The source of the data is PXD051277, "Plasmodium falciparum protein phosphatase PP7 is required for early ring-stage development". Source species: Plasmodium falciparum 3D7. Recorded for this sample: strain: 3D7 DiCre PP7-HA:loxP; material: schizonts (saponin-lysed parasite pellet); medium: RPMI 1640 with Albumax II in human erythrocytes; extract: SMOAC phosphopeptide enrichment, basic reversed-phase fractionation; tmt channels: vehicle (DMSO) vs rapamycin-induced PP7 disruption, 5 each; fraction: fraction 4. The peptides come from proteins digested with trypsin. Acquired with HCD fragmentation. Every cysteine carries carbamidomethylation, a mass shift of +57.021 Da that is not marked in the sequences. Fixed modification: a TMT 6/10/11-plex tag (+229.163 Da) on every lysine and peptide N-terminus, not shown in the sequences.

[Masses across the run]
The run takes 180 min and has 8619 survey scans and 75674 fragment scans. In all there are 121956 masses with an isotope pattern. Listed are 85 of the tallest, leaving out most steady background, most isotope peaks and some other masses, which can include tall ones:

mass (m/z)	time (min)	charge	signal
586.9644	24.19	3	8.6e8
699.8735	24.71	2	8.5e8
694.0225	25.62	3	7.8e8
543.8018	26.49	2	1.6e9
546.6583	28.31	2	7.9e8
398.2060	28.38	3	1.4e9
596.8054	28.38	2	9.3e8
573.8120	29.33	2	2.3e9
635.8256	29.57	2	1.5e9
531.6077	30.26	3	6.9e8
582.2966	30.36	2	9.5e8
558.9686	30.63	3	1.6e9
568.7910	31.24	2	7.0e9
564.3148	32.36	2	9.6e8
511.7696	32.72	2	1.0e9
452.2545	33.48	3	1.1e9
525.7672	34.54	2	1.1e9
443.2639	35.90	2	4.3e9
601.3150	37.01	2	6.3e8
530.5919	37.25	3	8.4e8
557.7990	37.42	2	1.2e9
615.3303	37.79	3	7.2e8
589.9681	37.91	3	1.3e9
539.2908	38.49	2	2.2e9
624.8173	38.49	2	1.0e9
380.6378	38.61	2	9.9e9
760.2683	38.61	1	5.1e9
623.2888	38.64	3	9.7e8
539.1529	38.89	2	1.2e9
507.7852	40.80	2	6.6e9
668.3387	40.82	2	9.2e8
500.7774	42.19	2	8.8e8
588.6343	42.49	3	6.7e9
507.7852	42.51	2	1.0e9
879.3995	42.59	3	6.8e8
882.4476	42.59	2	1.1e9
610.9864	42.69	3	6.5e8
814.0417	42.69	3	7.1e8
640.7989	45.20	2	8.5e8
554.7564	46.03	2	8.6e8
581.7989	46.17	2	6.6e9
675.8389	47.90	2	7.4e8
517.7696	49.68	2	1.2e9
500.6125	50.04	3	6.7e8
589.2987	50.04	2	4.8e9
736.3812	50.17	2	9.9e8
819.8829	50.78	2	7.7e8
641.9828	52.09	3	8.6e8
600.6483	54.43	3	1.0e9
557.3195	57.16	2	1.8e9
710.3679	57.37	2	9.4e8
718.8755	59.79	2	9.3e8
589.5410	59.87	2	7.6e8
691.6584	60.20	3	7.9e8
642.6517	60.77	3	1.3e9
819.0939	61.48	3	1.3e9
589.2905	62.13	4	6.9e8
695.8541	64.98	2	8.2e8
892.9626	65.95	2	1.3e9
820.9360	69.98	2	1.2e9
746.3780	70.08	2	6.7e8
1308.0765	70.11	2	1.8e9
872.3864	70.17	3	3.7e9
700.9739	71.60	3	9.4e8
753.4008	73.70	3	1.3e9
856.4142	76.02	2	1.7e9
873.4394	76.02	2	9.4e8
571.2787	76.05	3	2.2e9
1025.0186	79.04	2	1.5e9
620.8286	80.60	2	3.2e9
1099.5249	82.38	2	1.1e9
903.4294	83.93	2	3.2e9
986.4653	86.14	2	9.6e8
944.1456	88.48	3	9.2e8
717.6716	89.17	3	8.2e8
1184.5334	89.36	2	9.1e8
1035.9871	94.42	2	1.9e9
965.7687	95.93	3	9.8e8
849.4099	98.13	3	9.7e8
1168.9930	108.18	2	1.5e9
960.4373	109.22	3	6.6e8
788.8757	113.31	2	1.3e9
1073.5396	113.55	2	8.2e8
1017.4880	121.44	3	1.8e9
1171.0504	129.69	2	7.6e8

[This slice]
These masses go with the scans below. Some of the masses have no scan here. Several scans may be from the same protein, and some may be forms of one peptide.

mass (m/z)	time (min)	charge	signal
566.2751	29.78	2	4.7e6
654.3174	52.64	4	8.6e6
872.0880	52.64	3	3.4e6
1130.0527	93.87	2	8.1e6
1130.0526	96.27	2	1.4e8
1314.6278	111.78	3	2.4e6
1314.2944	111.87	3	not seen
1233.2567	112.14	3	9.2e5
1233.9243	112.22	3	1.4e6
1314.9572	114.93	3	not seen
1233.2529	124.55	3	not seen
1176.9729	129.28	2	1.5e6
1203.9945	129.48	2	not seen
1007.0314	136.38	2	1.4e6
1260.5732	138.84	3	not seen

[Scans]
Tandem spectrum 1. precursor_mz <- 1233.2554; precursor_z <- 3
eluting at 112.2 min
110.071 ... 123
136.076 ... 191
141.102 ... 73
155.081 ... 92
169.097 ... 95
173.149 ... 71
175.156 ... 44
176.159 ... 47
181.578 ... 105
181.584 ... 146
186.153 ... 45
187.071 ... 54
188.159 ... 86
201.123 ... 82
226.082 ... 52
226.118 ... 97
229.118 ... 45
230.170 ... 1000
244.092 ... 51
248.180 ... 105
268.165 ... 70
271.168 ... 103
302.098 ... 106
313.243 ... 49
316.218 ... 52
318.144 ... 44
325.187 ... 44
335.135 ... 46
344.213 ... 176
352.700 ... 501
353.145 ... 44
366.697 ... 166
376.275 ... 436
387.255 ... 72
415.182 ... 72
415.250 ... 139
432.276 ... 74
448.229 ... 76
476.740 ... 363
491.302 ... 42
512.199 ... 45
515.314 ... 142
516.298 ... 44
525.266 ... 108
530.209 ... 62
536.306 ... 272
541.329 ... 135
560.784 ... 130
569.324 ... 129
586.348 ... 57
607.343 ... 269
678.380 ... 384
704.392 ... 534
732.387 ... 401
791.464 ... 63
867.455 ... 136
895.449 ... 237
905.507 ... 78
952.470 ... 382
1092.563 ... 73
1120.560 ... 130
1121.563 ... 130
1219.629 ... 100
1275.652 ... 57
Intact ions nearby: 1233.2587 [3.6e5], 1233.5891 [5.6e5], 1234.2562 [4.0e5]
Ions assigned:
y1 376.275
y2 536.306
y3 607.343
y4 678.380
y5 791.464
y6 905.507
b1 344.213
b2 415.250
y10-H2O 1275.652
b4-CH4SO 569.324
b5-CH4SO 732.387
a1 316.218
a2 387.255
int(GPA) 226.118
int(PAV) 268.165
int(GPAV) 325.187
int(GELD) 415.182
imm. Y 136.076
cleaved tag 230.170
Best hit: NAM(+15.99)AYY(+79.97)GPAVVTANGELDIEASTENIAACK
ID confidence: 0.35
Next best: NAM(+15.99)AY(+79.97)YGPAVVTANGELDIEASTENIAACK (prob. 0.25); NAM(+15.99)AYYGPAVVTANGELDIEAS(+79.97)TENIAACK (prob. 0.15); NAM(+15.99)AYYGPAVVTANGELDIEAST(+79.97)ENIAACK (prob. 0.10)
From: Glideosome associated protein with multiple membrane spans 1 (PF3D7_1323700, Q8IE80)

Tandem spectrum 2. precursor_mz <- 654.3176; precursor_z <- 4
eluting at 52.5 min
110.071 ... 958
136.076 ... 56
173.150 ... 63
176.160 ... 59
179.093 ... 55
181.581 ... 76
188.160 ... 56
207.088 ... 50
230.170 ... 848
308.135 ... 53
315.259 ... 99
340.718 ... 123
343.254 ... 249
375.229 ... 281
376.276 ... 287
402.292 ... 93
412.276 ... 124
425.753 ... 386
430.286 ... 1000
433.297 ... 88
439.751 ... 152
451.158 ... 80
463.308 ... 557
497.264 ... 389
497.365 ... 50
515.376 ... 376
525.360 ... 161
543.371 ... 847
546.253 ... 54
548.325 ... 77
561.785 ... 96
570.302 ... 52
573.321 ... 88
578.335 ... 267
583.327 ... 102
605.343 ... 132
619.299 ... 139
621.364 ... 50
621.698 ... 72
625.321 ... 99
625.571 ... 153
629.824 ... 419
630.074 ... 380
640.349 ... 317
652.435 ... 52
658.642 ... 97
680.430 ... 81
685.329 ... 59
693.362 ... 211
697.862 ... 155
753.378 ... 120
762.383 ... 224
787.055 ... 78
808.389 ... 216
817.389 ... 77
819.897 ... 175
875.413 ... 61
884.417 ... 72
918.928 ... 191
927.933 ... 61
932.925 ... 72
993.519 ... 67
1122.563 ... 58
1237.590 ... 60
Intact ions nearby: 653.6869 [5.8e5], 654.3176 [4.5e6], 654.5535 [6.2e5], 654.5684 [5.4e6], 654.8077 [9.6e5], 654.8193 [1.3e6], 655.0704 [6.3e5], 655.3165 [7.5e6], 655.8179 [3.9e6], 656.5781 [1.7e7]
Ions assigned:
y1 376.276
y2 463.308
y3 578.335
y4 693.362
y5 808.389
y6++ 583.327
y7++ 640.349
y8++ 697.862
y9++ 762.383
y10++ 819.897
y11++ 884.417
b1 343.254
b2 430.286
b3 543.371
b4 680.430
b4++ 340.718
b7++ 546.253
y9-H2O++ 753.378
y11-H2O++ 875.413
y12-H3PO4++ 918.928
b2-H2O 412.276
b3-H2O 525.360
b5-H3PO4++ 375.229
b6-H3PO4++ 439.751
b7-H3PO4 993.519
b7-H3PO4++ 497.264
b8-H3PO4 1122.563
b8-H3PO4++ 561.785
b9-H3PO4 1237.590
b9-H3PO4++ 619.299
a1 315.259
a2 402.292
a3 515.376
a4 652.435
parent-H3PO4++++ 629.824
imm. H 110.071
cleaved tag 230.170
parent-H3PO4++++ iso1 630.074
Best hit: LSIHS(+79.97)EDEDNKDDDSK
ID confidence: 0.99
From: Helicase ATP-binding domain-containing protein (PF3D7_1302500, Q8IET9)

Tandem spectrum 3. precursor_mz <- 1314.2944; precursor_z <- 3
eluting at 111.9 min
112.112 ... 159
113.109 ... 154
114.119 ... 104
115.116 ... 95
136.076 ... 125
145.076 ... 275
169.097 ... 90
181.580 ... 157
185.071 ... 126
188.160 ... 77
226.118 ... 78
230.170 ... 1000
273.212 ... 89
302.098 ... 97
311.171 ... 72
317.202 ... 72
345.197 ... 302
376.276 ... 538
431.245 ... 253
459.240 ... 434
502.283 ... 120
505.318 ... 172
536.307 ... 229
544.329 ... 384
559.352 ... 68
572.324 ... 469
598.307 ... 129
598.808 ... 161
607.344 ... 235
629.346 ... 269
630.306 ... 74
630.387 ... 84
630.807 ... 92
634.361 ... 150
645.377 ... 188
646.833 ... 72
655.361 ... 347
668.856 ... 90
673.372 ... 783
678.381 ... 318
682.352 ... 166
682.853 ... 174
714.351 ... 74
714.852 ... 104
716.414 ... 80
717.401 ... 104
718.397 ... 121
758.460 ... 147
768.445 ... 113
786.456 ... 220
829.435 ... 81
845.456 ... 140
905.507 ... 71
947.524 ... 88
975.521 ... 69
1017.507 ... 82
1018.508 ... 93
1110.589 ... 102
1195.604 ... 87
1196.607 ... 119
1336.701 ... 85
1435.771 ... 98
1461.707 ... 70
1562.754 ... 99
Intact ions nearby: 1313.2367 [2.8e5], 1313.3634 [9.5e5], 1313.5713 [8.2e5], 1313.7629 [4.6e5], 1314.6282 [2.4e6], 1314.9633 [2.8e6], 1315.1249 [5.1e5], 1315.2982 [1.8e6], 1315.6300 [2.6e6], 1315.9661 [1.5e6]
Ions assigned:
y1 376.276
y2 536.307
y3 607.344
y4 678.381
y6 905.507
b1 317.202
b9++ 630.306
b11++ 714.351
b7-CH4SO 975.521
b9-CH4SO 1195.604
a3 559.352
imm. Y 136.076
cleaved tag 230.170
b9++ iso1 630.807
b11++ iso1 714.852
b9-CH4SO iso1 1196.607
Best hit: SRNAM(+15.99)AYYGPAVVTANGELDIEAS(+79.97)TENIAACK
ID confidence: 0.50
Next best: SRNAM(+15.99)AYYGPAVVTANGELDIEAST(+79.97)ENIAACK (prob. 0.30); SRNAM(+15.99)AYYGPAVVT(+79.97)ANGELDIEASTENIAACK (prob. 0.10)
From: Glideosome associated protein with multiple membrane spans 1 (PF3D7_1323700, Q8IE80)

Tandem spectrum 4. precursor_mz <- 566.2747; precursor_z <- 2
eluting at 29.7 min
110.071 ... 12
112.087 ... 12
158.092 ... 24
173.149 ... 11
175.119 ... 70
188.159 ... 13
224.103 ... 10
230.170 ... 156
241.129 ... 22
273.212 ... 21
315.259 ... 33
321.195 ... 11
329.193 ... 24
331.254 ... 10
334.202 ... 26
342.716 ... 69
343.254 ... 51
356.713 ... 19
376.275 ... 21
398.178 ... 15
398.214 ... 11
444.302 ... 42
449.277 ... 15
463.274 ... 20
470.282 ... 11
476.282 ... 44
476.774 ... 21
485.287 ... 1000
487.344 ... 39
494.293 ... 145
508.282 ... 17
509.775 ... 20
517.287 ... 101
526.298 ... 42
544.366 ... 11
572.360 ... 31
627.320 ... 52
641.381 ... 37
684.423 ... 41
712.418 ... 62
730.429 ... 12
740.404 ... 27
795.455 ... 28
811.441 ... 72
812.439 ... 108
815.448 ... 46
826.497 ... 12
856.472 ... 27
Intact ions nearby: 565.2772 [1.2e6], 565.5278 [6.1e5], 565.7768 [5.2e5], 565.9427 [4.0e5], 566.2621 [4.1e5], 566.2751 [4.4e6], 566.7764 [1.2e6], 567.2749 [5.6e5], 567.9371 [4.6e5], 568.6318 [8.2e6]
Ions assigned:
y1 175.119
b1 343.254
b2 444.302
b3 572.360
y1-NH3 158.092
y3-CH4SO 329.193
b4-H3PO4 641.381
b5-H3PO4 712.418
a1 315.259
a3 544.366
parent-H3PO4++ 517.287
imm. R-NH3 112.087
cleaved tag 230.170
Best hit: LTQS(+79.97)AM(+15.99)R
ID confidence: 0.99
From: Glideosome associated protein with multiple membrane spans 1 (PF3D7_1323700, Q8IE80)

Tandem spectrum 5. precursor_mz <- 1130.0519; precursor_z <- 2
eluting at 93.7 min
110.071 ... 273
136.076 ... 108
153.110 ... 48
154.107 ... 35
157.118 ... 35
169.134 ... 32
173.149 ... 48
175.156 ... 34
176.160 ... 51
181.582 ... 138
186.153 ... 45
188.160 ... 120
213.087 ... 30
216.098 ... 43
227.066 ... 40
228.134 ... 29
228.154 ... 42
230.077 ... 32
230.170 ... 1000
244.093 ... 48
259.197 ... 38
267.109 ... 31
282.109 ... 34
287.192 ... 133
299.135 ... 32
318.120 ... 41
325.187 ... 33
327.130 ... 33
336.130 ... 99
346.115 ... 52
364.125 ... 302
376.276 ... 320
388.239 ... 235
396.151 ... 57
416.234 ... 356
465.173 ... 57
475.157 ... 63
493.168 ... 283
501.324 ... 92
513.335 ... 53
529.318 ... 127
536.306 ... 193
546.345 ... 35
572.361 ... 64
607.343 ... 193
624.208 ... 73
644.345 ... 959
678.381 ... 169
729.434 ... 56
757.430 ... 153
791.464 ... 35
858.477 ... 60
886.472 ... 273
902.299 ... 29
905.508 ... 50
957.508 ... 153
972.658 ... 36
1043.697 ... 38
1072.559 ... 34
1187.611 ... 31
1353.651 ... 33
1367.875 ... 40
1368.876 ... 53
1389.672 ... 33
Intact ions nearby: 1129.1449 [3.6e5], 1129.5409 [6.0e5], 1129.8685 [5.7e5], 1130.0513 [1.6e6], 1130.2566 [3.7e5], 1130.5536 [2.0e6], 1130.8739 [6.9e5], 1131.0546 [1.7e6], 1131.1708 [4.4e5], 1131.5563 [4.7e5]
Ions assigned:
y1 376.276
y2 536.306
y3 607.343
y4 678.381
y5 791.464
y6 905.508
b1 287.192
b2 416.234
b3 529.318
b4 644.345
b5 757.430
b6 886.472
b7 957.508
a1 259.197
a2 388.239
a3 501.324
a5 729.434
a6 858.477
int(EN-CO) 216.098
int(NI) 228.134
int(EN) 244.093
cleaved tag 230.170
Best hit: GELDIEAS(+79.97)TENIAACK
ID confidence: 0.55
Next best: GELDIEAST(+79.97)ENIAACK (prob. 0.40)
From: Glideosome associated protein with multiple membrane spans 1 (PF3D7_1323700, Q8IE80)

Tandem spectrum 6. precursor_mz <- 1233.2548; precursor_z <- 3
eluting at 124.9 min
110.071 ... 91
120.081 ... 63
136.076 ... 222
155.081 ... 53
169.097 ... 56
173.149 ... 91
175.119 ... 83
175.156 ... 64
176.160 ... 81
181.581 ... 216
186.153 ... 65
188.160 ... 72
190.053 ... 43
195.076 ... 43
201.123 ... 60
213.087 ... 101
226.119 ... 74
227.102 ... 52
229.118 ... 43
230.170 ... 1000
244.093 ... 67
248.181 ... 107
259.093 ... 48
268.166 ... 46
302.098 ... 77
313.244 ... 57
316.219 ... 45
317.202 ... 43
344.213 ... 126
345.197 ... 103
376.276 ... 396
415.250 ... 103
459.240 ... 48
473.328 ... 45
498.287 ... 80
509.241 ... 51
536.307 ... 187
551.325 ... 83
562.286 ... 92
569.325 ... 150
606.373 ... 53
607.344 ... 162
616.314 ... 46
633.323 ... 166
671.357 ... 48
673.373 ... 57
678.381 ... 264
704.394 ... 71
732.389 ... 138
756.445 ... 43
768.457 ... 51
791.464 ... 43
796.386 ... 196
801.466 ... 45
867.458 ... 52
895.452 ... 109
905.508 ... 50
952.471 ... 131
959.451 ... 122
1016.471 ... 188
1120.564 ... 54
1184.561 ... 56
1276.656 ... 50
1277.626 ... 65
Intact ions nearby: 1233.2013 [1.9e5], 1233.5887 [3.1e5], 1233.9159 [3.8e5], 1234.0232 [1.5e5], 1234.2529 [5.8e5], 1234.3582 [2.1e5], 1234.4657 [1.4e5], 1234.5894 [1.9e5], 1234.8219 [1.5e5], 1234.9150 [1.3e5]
Ions assigned:
y1 376.276
y2 536.307
y3 607.344
y4 678.381
y5 791.464
y6 905.508
b1 344.213
b2 415.250
b3 562.286
b4 633.323
b5 796.386
b6 959.451
b7 1016.471
b9 1184.561
b3-CH4SO 498.287
b4-CH4SO 569.325
b5-CH4SO 732.389
b6-CH4SO 895.452
b7-CH4SO 952.471
b9-CH4SO 1120.564
a1 316.219
int(GPA) 226.119
int(PAV) 268.166
imm. Y 136.076
cleaved tag 230.170
Best hit: NAM(+15.99)AYYGPAVVTANGELDIEAS(+79.97)TENIAACK
ID confidence: 0.45
Next best: NAM(+15.99)AYYGPAVVT(+79.97)ANGELDIEASTENIAACK (prob. 0.25); NAM(+15.99)AYYGPAVVTANGELDIEAST(+79.97)ENIAACK (prob. 0.20)
From: Glideosome associated protein with multiple membrane spans 1 (PF3D7_1323700, Q8IE80)

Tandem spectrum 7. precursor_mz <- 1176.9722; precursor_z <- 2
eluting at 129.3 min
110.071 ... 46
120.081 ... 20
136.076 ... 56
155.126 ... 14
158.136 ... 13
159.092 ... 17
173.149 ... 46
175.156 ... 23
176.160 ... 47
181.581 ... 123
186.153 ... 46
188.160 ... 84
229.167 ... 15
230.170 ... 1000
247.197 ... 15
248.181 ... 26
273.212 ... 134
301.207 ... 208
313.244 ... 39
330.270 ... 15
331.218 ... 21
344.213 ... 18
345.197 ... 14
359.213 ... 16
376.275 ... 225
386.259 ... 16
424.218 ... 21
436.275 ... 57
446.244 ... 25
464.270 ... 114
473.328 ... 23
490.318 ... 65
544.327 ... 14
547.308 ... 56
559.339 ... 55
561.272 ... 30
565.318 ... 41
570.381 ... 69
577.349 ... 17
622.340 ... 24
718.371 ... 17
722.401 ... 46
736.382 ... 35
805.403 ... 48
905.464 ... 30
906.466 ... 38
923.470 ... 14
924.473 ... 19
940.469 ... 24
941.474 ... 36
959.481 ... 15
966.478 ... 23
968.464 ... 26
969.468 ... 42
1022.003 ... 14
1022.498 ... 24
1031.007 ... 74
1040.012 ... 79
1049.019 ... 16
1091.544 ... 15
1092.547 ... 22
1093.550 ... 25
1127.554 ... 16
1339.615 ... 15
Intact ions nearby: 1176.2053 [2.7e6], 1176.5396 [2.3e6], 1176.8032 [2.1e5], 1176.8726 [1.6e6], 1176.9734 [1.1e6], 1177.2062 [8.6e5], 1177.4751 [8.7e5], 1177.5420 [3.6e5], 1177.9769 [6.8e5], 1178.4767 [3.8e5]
Ions assigned:
y1 376.275
y2 490.318
b1 301.207
b2 464.270
b3 565.318
b4 622.340
b5 736.382
y3-H3PO4 559.339
y4-H3PO4 722.401
b3-H2O 547.308
b5-H2O 718.371
b6-H3PO4 805.403
b7-H3PO4 968.464
a1 273.212
a2 436.275
imm. Y 136.076
imm. W 159.092
cleaved tag 230.170
Best hit: AYTGNS(+79.97)YWS(+79.97)NYS(+79.97)NK
ID confidence: 0.60
Next best: AYTGNS(+79.97)Y(+79.97)WSNYS(+79.97)NK (prob. 0.25); AYTGNS(+79.97)Y(+79.97)WS(+79.97)NYSNK (prob. 0.10)
From: Helicase ATP-binding domain-containing protein (PF3D7_1302500, Q8IET9)

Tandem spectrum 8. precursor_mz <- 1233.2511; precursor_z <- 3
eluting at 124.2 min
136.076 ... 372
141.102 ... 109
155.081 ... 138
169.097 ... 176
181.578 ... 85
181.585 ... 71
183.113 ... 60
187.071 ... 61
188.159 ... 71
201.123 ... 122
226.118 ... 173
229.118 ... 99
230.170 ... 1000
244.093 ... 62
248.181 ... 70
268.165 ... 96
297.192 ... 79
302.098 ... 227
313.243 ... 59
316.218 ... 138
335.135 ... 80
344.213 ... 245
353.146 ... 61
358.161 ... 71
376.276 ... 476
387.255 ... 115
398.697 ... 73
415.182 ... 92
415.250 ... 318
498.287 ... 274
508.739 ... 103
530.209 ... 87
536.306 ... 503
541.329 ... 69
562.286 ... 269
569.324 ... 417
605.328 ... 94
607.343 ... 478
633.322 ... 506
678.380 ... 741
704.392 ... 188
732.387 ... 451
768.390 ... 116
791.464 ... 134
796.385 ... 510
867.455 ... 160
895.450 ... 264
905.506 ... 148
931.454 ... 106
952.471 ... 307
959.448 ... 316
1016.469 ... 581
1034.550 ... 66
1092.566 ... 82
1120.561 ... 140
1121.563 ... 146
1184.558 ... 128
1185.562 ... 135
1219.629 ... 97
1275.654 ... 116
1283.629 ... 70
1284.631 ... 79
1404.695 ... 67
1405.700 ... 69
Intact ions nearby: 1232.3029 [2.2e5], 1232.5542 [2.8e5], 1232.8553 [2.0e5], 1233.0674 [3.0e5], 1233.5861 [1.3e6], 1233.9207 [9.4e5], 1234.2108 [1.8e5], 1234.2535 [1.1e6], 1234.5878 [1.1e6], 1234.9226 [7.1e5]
Ions assigned:
y1 376.276
y2 536.306
y3 607.343
y4 678.380
y5 791.464
y6 905.506
y7 1034.550
b1 344.213
b2 415.250
b3 562.286
b4 633.322
b5 796.385
b6 959.448
b7 1016.469
b9 1184.558
b10 1283.629
y10-H3PO4 1275.654
y11-H3PO4 1404.695
b3-CH4SO 498.287
b4-CH4SO 569.324
b5-CH4SO 732.387
b6-CH4SO 895.450
b7-CH4SO 952.471
b9-CH4SO 1120.561
b10-CH4SO 1219.629
a1 316.218
a2 387.255
a4 605.328
a5 768.390
a6 931.454
int(PA-CO) 141.102
int(GP) 155.081
int(PA) 169.097
int(VT-H2O) 183.113
int(GE) 187.071
int(VT) 201.123
int(GPA) 226.118
int(LD) 229.118
int(EN) 244.093
int(PAV) 268.165
int(ELD) 358.161
int(GELD) 415.182
imm. Y 136.076
cleaved tag 230.170
b9-CH4SO iso1 1121.563
b9 iso1 1185.562
b10 iso1 1284.631
y11-H3PO4 iso1 1405.700
Best hit: NAM(+15.99)AYYGPAVVTANGELDIEAS(+79.97)TENIAACK
ID confidence: 0.55
Next best: NAM(+15.99)AYYGPAVVTANGELDIEAST(+79.97)ENIAACK (prob. 0.40)
From: Glideosome associated protein with multiple membrane spans 1 (PF3D7_1323700, Q8IE80)

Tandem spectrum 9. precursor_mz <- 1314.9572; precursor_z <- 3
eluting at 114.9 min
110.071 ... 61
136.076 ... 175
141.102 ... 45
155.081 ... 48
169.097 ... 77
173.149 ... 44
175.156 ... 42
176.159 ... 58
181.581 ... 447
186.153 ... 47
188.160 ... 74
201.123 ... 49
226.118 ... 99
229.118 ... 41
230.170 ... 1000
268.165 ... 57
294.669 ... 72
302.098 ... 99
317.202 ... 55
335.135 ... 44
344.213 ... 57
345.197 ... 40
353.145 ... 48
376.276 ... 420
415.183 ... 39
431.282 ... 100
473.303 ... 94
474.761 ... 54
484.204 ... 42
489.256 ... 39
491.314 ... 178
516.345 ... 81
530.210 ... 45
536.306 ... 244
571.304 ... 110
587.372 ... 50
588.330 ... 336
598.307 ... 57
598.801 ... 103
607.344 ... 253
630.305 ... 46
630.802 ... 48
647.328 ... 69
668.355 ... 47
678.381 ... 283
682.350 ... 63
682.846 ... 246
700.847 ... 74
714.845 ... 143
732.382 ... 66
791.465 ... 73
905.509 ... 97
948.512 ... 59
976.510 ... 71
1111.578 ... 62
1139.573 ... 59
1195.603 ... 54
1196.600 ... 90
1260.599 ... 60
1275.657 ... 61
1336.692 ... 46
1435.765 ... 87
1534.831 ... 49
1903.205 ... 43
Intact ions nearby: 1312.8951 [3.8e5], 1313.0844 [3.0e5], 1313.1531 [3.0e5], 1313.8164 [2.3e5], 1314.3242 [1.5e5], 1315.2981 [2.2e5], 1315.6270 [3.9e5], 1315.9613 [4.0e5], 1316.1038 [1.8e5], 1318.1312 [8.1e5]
Ions assigned:
y1 376.276
y2 536.306
y3 607.344
y4 678.381
y5 791.465
y6 905.509
b1 317.202
b2 473.303
b3 588.330
b3++ 294.669
b9 1260.599
b9++ 630.802
b11++ 714.845
y10-H2O 1275.657
b3-NH3 571.304
b7-CH4SO 976.510
b8-CH4SO 1139.573
int(GPA) 226.118
int(PAV) 268.165
int(GELD) 415.183
imm. Y 136.076
cleaved tag 230.170
Best hit: SRN(+0.98)AM(+15.99)AYYGPAVVT(+79.97)ANGELDIEASTENIAACK as its M+1 isotope
ID confidence: 0.90
From: Glideosome associated protein with multiple membrane spans 1 (PF3D7_1323700, Q8IE80)

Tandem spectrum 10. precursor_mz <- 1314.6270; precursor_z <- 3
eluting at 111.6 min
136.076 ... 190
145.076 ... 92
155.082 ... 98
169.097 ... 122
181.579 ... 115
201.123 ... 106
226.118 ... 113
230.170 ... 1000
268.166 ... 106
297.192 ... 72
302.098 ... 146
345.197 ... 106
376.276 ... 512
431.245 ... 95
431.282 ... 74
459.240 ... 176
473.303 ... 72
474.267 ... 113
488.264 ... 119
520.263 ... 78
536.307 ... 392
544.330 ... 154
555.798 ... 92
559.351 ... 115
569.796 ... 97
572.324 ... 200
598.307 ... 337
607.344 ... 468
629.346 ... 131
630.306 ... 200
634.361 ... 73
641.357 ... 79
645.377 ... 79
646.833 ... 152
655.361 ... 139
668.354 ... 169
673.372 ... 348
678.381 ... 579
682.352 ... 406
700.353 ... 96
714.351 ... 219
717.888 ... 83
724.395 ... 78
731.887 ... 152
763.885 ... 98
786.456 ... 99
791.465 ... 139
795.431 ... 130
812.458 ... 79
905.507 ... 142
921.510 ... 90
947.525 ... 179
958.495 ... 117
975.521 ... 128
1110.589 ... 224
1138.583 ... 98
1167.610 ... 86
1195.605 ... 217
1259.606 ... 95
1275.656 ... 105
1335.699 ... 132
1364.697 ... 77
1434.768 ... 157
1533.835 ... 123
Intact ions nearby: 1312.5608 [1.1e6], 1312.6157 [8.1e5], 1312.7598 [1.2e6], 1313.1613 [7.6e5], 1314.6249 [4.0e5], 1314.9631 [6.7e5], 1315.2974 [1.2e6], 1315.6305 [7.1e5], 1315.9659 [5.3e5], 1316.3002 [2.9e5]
Ions assigned:
y1 376.276
y2 536.307
y3 607.344
y4 678.381
y5 791.465
y6 905.507
b2 473.303
b7++ 520.263
b9 1259.606
b9++ 630.306
b11++ 714.351
b12++ 763.885
y10-H3PO4 1275.656
b4-NH3 641.357
b6-CH4SO 812.458
b7-CH4SO 975.521
b8-CH4SO 1138.583
b9-CH4SO 1195.605
a3 559.351
int(GPA) 226.118
int(PAV) 268.166
int(N(+0.98)GE) 302.098
imm. Y 136.076
cleaved tag 230.170
Best hit: SRNAM(+15.99)AYYGPAVVTAN(+0.98)GELDIEAST(+79.97)ENIAACK
ID confidence: 0.85
From: Glideosome associated protein with multiple membrane spans 1 (PF3D7_1323700, Q8IE80)

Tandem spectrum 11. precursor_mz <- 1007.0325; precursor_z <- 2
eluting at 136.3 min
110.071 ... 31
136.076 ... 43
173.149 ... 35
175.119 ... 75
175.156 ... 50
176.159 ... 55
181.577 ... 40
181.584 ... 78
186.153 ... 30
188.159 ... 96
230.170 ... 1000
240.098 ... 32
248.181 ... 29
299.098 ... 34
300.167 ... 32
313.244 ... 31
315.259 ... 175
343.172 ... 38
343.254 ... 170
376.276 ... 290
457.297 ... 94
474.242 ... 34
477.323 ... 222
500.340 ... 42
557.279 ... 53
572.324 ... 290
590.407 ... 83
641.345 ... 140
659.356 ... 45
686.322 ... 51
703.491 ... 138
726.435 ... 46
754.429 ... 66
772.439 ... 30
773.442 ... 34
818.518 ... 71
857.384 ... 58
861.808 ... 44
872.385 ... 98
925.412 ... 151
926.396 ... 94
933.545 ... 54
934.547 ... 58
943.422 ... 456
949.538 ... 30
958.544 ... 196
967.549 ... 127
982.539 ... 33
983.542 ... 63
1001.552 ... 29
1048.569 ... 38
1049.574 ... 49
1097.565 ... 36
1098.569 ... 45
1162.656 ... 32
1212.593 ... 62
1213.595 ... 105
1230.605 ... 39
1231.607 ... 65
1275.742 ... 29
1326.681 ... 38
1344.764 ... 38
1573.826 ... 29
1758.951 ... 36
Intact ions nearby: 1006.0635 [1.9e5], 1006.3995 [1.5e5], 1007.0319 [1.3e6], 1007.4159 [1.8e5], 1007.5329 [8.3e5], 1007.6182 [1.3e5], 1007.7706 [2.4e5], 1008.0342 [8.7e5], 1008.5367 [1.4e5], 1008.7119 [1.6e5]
Ions assigned:
y1 376.276
y2 477.323
y3 590.407
y4 703.491
y5 818.518
y6 933.545
y7 1048.569
b1 343.254
b2 457.297
b3 572.324
b4-H3PO4 641.345
b5-H3PO4 754.429
b7-H3PO4 982.539
b8-H3PO4 1097.565
b9-H3PO4 1212.593
a1 315.259
cleaved tag 230.170
y6 iso1 934.547
y7 iso1 1049.574
b8-H3PO4 iso1 1098.569
Best hit: INDS(+79.97)LLDDDLLTK
ID confidence: 0.99
From: Helicase ATP-binding domain-containing protein (PF3D7_1302500, Q8IET9)

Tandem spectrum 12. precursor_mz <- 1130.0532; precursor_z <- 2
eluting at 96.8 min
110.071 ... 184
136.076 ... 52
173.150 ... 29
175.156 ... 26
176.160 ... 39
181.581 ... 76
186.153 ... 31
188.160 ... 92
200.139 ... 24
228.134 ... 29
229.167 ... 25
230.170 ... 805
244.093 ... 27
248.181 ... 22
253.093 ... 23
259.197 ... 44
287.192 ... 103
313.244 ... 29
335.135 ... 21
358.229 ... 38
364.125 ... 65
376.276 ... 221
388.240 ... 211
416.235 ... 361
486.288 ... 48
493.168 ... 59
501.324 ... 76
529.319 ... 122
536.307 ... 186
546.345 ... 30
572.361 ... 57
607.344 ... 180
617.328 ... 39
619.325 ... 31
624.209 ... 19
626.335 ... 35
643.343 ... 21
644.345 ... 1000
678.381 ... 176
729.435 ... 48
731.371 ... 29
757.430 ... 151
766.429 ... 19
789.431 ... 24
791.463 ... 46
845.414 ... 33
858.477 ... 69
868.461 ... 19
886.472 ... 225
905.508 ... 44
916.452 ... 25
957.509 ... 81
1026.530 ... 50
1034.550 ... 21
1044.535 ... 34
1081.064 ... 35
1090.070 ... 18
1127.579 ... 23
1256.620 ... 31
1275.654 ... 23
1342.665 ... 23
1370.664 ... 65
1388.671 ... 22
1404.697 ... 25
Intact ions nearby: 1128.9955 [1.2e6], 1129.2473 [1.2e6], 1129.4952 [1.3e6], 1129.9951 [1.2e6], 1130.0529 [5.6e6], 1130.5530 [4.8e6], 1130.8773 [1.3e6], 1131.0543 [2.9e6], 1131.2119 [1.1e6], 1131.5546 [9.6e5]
Relative to scan 10, this peptide measures about 1682.77 Da lighter. Shared peaks include scan 10's y1, y2, y3, y4, y5 and y6.
Ions assigned:
y1 376.276
y2 536.307
y3 607.344
y4 678.381
y5 791.463
y6 905.508
y7 1034.550
b1 287.192
b2 416.235
b3 529.319
b4 644.345
b5 757.430
b6 886.472
b7 957.509
b8 1044.535
y10-H3PO4 1275.654
y11-H3PO4 1404.697
b4-H2O 626.335
b6-H2O 868.461
b8-H2O 1026.530
b9-H3PO4 1127.579
b10-H3PO4 1256.620
b11-H3PO4 1370.664
a1 259.197
a2 388.240
a3 501.324
a5 729.435
a6 858.477
parent-H3PO4++ 1081.064
int(NI-CO) 200.139
int(NI) 228.134
int(EN) 244.093
cleaved tag 230.170
Best hit: GELDIEAST(+79.97)ENIAACK
ID confidence: 0.55
Next best: GELDIEAS(+79.97)TENIAACK (prob. 0.45)
From: Glideosome associated protein with multiple membrane spans 1 (PF3D7_1323700, Q8IE80)

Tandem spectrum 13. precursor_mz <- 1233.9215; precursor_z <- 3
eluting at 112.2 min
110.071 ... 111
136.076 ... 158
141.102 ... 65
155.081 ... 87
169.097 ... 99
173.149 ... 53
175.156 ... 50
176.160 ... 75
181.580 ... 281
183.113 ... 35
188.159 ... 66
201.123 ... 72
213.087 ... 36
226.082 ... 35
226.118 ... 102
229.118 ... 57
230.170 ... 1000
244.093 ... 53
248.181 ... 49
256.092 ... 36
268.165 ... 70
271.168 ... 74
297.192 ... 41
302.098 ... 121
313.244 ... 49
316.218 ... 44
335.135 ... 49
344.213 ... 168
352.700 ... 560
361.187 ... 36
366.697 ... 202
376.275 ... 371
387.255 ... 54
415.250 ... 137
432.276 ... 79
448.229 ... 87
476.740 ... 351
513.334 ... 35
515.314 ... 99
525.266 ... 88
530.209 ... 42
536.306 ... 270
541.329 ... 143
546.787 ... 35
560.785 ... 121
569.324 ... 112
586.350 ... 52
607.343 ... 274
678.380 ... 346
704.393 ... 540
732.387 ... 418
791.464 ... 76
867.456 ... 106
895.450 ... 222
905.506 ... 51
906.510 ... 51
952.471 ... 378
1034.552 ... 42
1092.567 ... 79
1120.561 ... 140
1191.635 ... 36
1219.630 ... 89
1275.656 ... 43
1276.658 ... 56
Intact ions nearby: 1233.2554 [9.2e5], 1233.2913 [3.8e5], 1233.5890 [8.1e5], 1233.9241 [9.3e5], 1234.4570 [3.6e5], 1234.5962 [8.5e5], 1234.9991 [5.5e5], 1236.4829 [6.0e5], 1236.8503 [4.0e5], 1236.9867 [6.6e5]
Ions assigned:
y1 376.275
y2 536.306
y3 607.343
y4 678.380
y5 791.464
y6 905.506
y7 1034.552
b1 344.213
b2 415.250
y10-H2O 1275.656
b4-CH4SO 569.324
a1 316.218
a2 387.255
int(GPA) 226.118
int(AN(+0.98)G) 244.093
int(PAV) 268.165
int(N(+0.98)GE) 302.098
imm. Y 136.076
cleaved tag 230.170
y6 iso1 906.510
y10-H2O iso1 1276.658
Best hit: NAM(+15.99)AY(+79.97)YGPAVVTAN(+0.98)GELDIEASTENIAACK as its M+1 isotope
ID confidence: 0.20
Next best: NAM(+15.99)AYYGPAVVTANGELDIEAS(+79.97)TENIAACK as its M+2 isotope (prob. 0.20); NAM(+15.99)AY(+79.97)YGPAVVTANGELDIEASTENIAACK as its M+2 isotope (prob. 0.15); NAM(+15.99)AYY(+79.97)GPAVVTANGELDIEASTENIAACK as its M+2 isotope (prob. 0.15)
From: Glideosome associated protein with multiple membrane spans 1 (PF3D7_1323700, Q8IE80), if the peptide is right

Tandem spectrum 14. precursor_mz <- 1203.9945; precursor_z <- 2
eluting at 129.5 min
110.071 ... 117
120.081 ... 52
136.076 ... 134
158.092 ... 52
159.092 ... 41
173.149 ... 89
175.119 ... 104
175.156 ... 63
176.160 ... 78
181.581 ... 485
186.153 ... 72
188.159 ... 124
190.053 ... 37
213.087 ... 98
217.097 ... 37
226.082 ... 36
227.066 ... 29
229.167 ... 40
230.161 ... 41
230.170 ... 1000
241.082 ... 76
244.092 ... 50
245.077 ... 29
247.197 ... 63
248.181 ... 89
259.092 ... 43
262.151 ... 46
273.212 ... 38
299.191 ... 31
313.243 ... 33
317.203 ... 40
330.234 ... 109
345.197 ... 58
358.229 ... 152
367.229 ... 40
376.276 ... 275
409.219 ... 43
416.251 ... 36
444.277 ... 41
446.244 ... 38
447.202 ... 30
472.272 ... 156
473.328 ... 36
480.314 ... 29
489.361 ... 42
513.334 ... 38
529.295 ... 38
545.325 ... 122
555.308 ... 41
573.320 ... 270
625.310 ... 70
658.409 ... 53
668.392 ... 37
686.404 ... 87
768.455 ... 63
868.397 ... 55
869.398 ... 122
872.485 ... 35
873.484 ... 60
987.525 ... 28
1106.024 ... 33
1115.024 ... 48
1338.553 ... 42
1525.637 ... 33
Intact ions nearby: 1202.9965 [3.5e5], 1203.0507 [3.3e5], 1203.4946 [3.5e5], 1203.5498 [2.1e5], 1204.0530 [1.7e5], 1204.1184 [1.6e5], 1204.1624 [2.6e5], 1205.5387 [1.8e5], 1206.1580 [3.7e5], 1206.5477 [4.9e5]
Ions assigned:
y1 175.119
y2 262.151
y3 409.219
b1 358.229
b2 472.272
b3 573.320
b4 686.404
b5 872.485
y1-NH3 158.092
y5-H3PO4 625.310
y7-H3PO4 868.397
b3-H2O 555.308
b4-H2O 668.392
a1 330.234
a2 444.277
a3 545.325
a4 658.409
imm. F 120.081
imm. W 159.092
cleaved tag 230.170
y7-H3PO4 iso1 869.398
b5 iso1 873.484
Best hit: QNTIWNNS(+79.97)GDNEFS(+79.97)FSR as its M+2 isotope
ID confidence: 0.95
From: Helicase ATP-binding domain-containing protein (PF3D7_1302500, Q8IET9)

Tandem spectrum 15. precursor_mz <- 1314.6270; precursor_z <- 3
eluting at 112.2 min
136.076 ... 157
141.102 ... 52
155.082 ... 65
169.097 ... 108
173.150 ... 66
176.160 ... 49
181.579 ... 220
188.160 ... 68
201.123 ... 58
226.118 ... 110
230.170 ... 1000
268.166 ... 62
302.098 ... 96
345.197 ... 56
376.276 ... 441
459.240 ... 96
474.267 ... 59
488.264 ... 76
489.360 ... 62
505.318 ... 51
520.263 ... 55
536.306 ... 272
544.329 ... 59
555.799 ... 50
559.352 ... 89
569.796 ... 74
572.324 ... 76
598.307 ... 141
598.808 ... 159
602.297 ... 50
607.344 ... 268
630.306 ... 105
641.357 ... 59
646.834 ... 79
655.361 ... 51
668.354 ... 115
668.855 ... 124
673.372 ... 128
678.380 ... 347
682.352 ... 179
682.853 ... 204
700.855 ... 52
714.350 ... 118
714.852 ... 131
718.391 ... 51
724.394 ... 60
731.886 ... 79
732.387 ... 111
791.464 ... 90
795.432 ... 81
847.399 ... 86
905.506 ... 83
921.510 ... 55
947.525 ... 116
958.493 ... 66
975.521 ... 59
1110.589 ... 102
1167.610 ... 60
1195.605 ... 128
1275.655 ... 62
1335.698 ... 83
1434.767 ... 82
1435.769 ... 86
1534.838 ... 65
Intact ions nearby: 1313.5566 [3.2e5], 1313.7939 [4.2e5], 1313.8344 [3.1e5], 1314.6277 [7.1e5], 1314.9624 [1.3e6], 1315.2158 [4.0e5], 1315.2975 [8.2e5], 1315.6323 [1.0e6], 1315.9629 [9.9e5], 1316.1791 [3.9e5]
Ions assigned:
y1 376.276
y2 536.306
y3 607.344
y4 678.380
y5 791.464
y6 905.506
b7++ 520.263
b9++ 630.306
b11++ 714.350
y10-H2O 1275.655
b4-NH3 641.357
b7-CH4SO 975.521
b9-CH4SO 1195.605
a3 559.352
int(GPA) 226.118
int(PAV) 268.166
int(N(+0.98)GE) 302.098
imm. Y 136.076
cleaved tag 230.170
b11++ iso1 714.852
Best hit: SRNAM(+15.99)AYYGPAVVT(+79.97)AN(+0.98)GELDIEASTENIAACK
ID confidence: 0.45
Next best: SRNAM(+15.99)AYYGPAVVTANGELDIEAS(+79.97)TENIAACK as its M+1 isotope (prob. 0.25); SRNAM(+15.99)AYYGPAVVTANGELDIEAST(+79.97)ENIAACK as its M+1 isotope (prob. 0.20)
From: Glideosome associated protein with multiple membrane spans 1 (PF3D7_1323700, Q8IE80)

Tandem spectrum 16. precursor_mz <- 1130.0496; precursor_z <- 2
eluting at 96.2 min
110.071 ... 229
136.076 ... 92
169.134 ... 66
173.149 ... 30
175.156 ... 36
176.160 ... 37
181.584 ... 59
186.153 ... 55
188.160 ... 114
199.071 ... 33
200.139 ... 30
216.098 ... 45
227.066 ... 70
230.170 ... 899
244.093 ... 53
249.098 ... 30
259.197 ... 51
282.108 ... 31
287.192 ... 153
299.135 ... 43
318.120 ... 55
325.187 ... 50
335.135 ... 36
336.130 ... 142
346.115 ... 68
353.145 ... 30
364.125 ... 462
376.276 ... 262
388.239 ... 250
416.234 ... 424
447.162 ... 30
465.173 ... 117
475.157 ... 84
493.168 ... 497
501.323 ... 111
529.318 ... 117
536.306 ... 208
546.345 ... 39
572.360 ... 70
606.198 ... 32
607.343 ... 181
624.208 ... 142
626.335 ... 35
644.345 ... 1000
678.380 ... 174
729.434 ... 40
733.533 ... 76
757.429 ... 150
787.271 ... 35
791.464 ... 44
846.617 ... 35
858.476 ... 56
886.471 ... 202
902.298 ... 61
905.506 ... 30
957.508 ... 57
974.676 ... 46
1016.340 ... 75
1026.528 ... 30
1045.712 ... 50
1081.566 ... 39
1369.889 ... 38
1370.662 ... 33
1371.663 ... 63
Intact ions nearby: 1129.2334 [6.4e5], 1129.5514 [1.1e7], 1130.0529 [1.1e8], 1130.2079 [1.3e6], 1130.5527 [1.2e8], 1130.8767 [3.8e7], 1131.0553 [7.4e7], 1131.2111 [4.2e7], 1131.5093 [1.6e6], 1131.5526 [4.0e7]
Relative to scan 10, the neutral mass is about 1682.77 Da lighter. The peaks in common include that scan's y1, y2, y3, y4, y5 and y6.
Ions assigned:
y1 376.276
y2 536.306
y3 607.343
y4 678.380
y5 791.464
y6 905.506
b1 287.192
b2 416.234
b3 529.318
b4 644.345
b5 757.429
b6 886.471
b7 957.508
b4-H2O 626.335
b8-H3PO4 1026.528
b11-H3PO4 1370.662
a1 259.197
a2 388.239
a3 501.323
a5 729.434
a6 858.476
int(EN-CO) 216.098
int(EN) 244.093
cleaved tag 230.170
Best hit: GELDIEAS(+79.97)TENIAACK
ID confidence: 0.70
Next best: GELDIEAST(+79.97)ENIAACK (prob. 0.25)
From: Glideosome associated protein with multiple membrane spans 1 (PF3D7_1323700, Q8IE80)

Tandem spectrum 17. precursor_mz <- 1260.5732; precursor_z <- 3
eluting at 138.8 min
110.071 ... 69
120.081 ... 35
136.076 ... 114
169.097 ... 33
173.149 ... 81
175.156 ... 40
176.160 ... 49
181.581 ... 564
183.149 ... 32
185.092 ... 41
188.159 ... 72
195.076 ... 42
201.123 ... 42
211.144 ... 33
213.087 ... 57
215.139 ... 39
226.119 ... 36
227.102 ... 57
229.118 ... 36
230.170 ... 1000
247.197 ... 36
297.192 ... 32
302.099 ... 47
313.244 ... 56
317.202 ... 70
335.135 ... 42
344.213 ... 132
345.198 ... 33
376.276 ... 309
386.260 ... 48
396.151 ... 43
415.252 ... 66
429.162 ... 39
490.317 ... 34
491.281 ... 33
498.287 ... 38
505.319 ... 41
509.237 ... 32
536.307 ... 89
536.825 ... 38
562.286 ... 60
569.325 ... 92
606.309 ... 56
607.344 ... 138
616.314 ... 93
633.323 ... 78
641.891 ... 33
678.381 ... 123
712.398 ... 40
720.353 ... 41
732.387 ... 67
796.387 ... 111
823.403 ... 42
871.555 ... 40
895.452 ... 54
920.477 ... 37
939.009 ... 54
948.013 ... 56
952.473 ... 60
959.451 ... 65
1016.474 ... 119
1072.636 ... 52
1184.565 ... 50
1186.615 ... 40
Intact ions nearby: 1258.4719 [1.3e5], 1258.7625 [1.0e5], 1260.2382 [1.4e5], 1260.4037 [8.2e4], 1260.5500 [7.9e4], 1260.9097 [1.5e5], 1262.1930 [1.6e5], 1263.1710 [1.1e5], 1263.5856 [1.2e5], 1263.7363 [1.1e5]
Ions assigned:
y1 376.276
y2 536.307
y3 607.344
y4 678.381
b1 344.213
b2 415.252
b3 562.286
b4 633.323
b5 796.387
b6 959.451
b7 1016.474
b9 1184.565
b3-CH4SO 498.287
b4-CH4SO 569.325
b5-CH4SO 732.387
b6-CH4SO 895.452
b7-CH4SO 952.473
int(GPA) 226.119
int(N(+0.98)GE) 302.099
imm. Y 136.076
cleaved tag 230.170
Best hit: NAM(+15.99)AYYGPAVVT(+79.97)AN(+0.98)GELDIEAS(+79.97)TENIAACK as its M+1 isotope
ID confidence: 0.75
Next best: NAM(+15.99)AYYGPAVVT(+79.97)ANGELDIEAS(+79.97)TEN(+0.98)IAACK as its M+1 isotope (prob. 0.10)
From: Glideosome associated protein with multiple membrane spans 1 (PF3D7_1323700, Q8IE80), if the peptide is right

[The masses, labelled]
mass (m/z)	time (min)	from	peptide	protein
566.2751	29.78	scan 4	LTQS(+79.97)AM(+15.99)R	Glideosome associated protein with multiple membrane spans 1 (Q8IE80)
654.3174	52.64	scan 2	LSIHS(+79.97)EDEDNKDDDSK	Helicase ATP-binding domain-containing protein (Q8IET9)
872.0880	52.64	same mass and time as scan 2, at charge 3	LSIHS(+79.97)EDEDNKDDDSK	Helicase ATP-binding domain-containing protein (Q8IET9)
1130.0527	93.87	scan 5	GELDIEAS(+79.97)TENIAACK (site uncertain)	Glideosome associated protein with multiple membrane spans 1 (Q8IE80)
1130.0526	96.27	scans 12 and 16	GELDIEAS(+79.97)TENIAACK (site uncertain)	Glideosome associated protein with multiple membrane spans 1 (Q8IE80)
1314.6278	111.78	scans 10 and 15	SRNAM(+15.99)AYYGPAVVTAN(+0.98)GELDIEAST(+79.97)ENIAACK	Glideosome associated protein with multiple membrane spans 1 (Q8IE80)
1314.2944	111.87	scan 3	SRNAM(+15.99)AYYGPAVVTANGELDIEAS(+79.97)TENIAACK (site uncertain)	Glideosome associated protein with multiple membrane spans 1 (Q8IE80)
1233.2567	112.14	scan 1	NAM(+15.99)AYY(+79.97)GPAVVTANGELDIEASTENIAACK (site uncertain)	Glideosome associated protein with multiple membrane spans 1 (Q8IE80)
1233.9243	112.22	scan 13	NAM(+15.99)AY(+79.97)YGPAVVTAN(+0.98)GELDIEASTENIAACK as its M+1 isotope (only a guess)	Glideosome associated protein with multiple membrane spans 1 (Q8IE80), if the peptide is right
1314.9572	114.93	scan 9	SRN(+0.98)AM(+15.99)AYYGPAVVT(+79.97)ANGELDIEASTENIAACK as its M+1 isotope	Glideosome associated protein with multiple membrane spans 1 (Q8IE80)
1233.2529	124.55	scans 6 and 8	NAM(+15.99)AYYGPAVVTANGELDIEAS(+79.97)TENIAACK (site uncertain)	Glideosome associated protein with multiple membrane spans 1 (Q8IE80)
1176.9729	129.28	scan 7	AYTGNS(+79.97)YWS(+79.97)NYS(+79.97)NK (site uncertain)	Helicase ATP-binding domain-containing protein (Q8IET9)
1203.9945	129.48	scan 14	QNTIWNNS(+79.97)GDNEFS(+79.97)FSR as its M+2 isotope	Helicase ATP-binding domain-containing protein (Q8IET9)
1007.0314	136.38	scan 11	INDS(+79.97)LLDDDLLTK	Helicase ATP-binding domain-containing protein (Q8IET9)
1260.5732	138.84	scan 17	NAM(+15.99)AYYGPAVVT(+79.97)AN(+0.98)GELDIEAS(+79.97)TENIAACK as its M+1 isotope (uncertain)	Glideosome associated protein with multiple membrane spans 1 (Q8IE80), if the peptide is right

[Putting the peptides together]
- Scans 1, 3, 4, 5, 6, 8, 9, 10, 12, 15 and 16: 4 peptides of Glideosome associated protein with multiple membrane spans 1 (PF3D7_1323700, Q8IE80). These scans cover residues 258-264 and 270-301 of its 303 residues. Scans 13 and 17 may belong here too.
- Scans 2, 7, 11 and 14: 4 peptides of Helicase ATP-binding domain-containing protein (PF3D7_1302500, Q8IET9). These scans cover residues 883-898, 2673-2703 and 2719-2731 of its 2743 residues.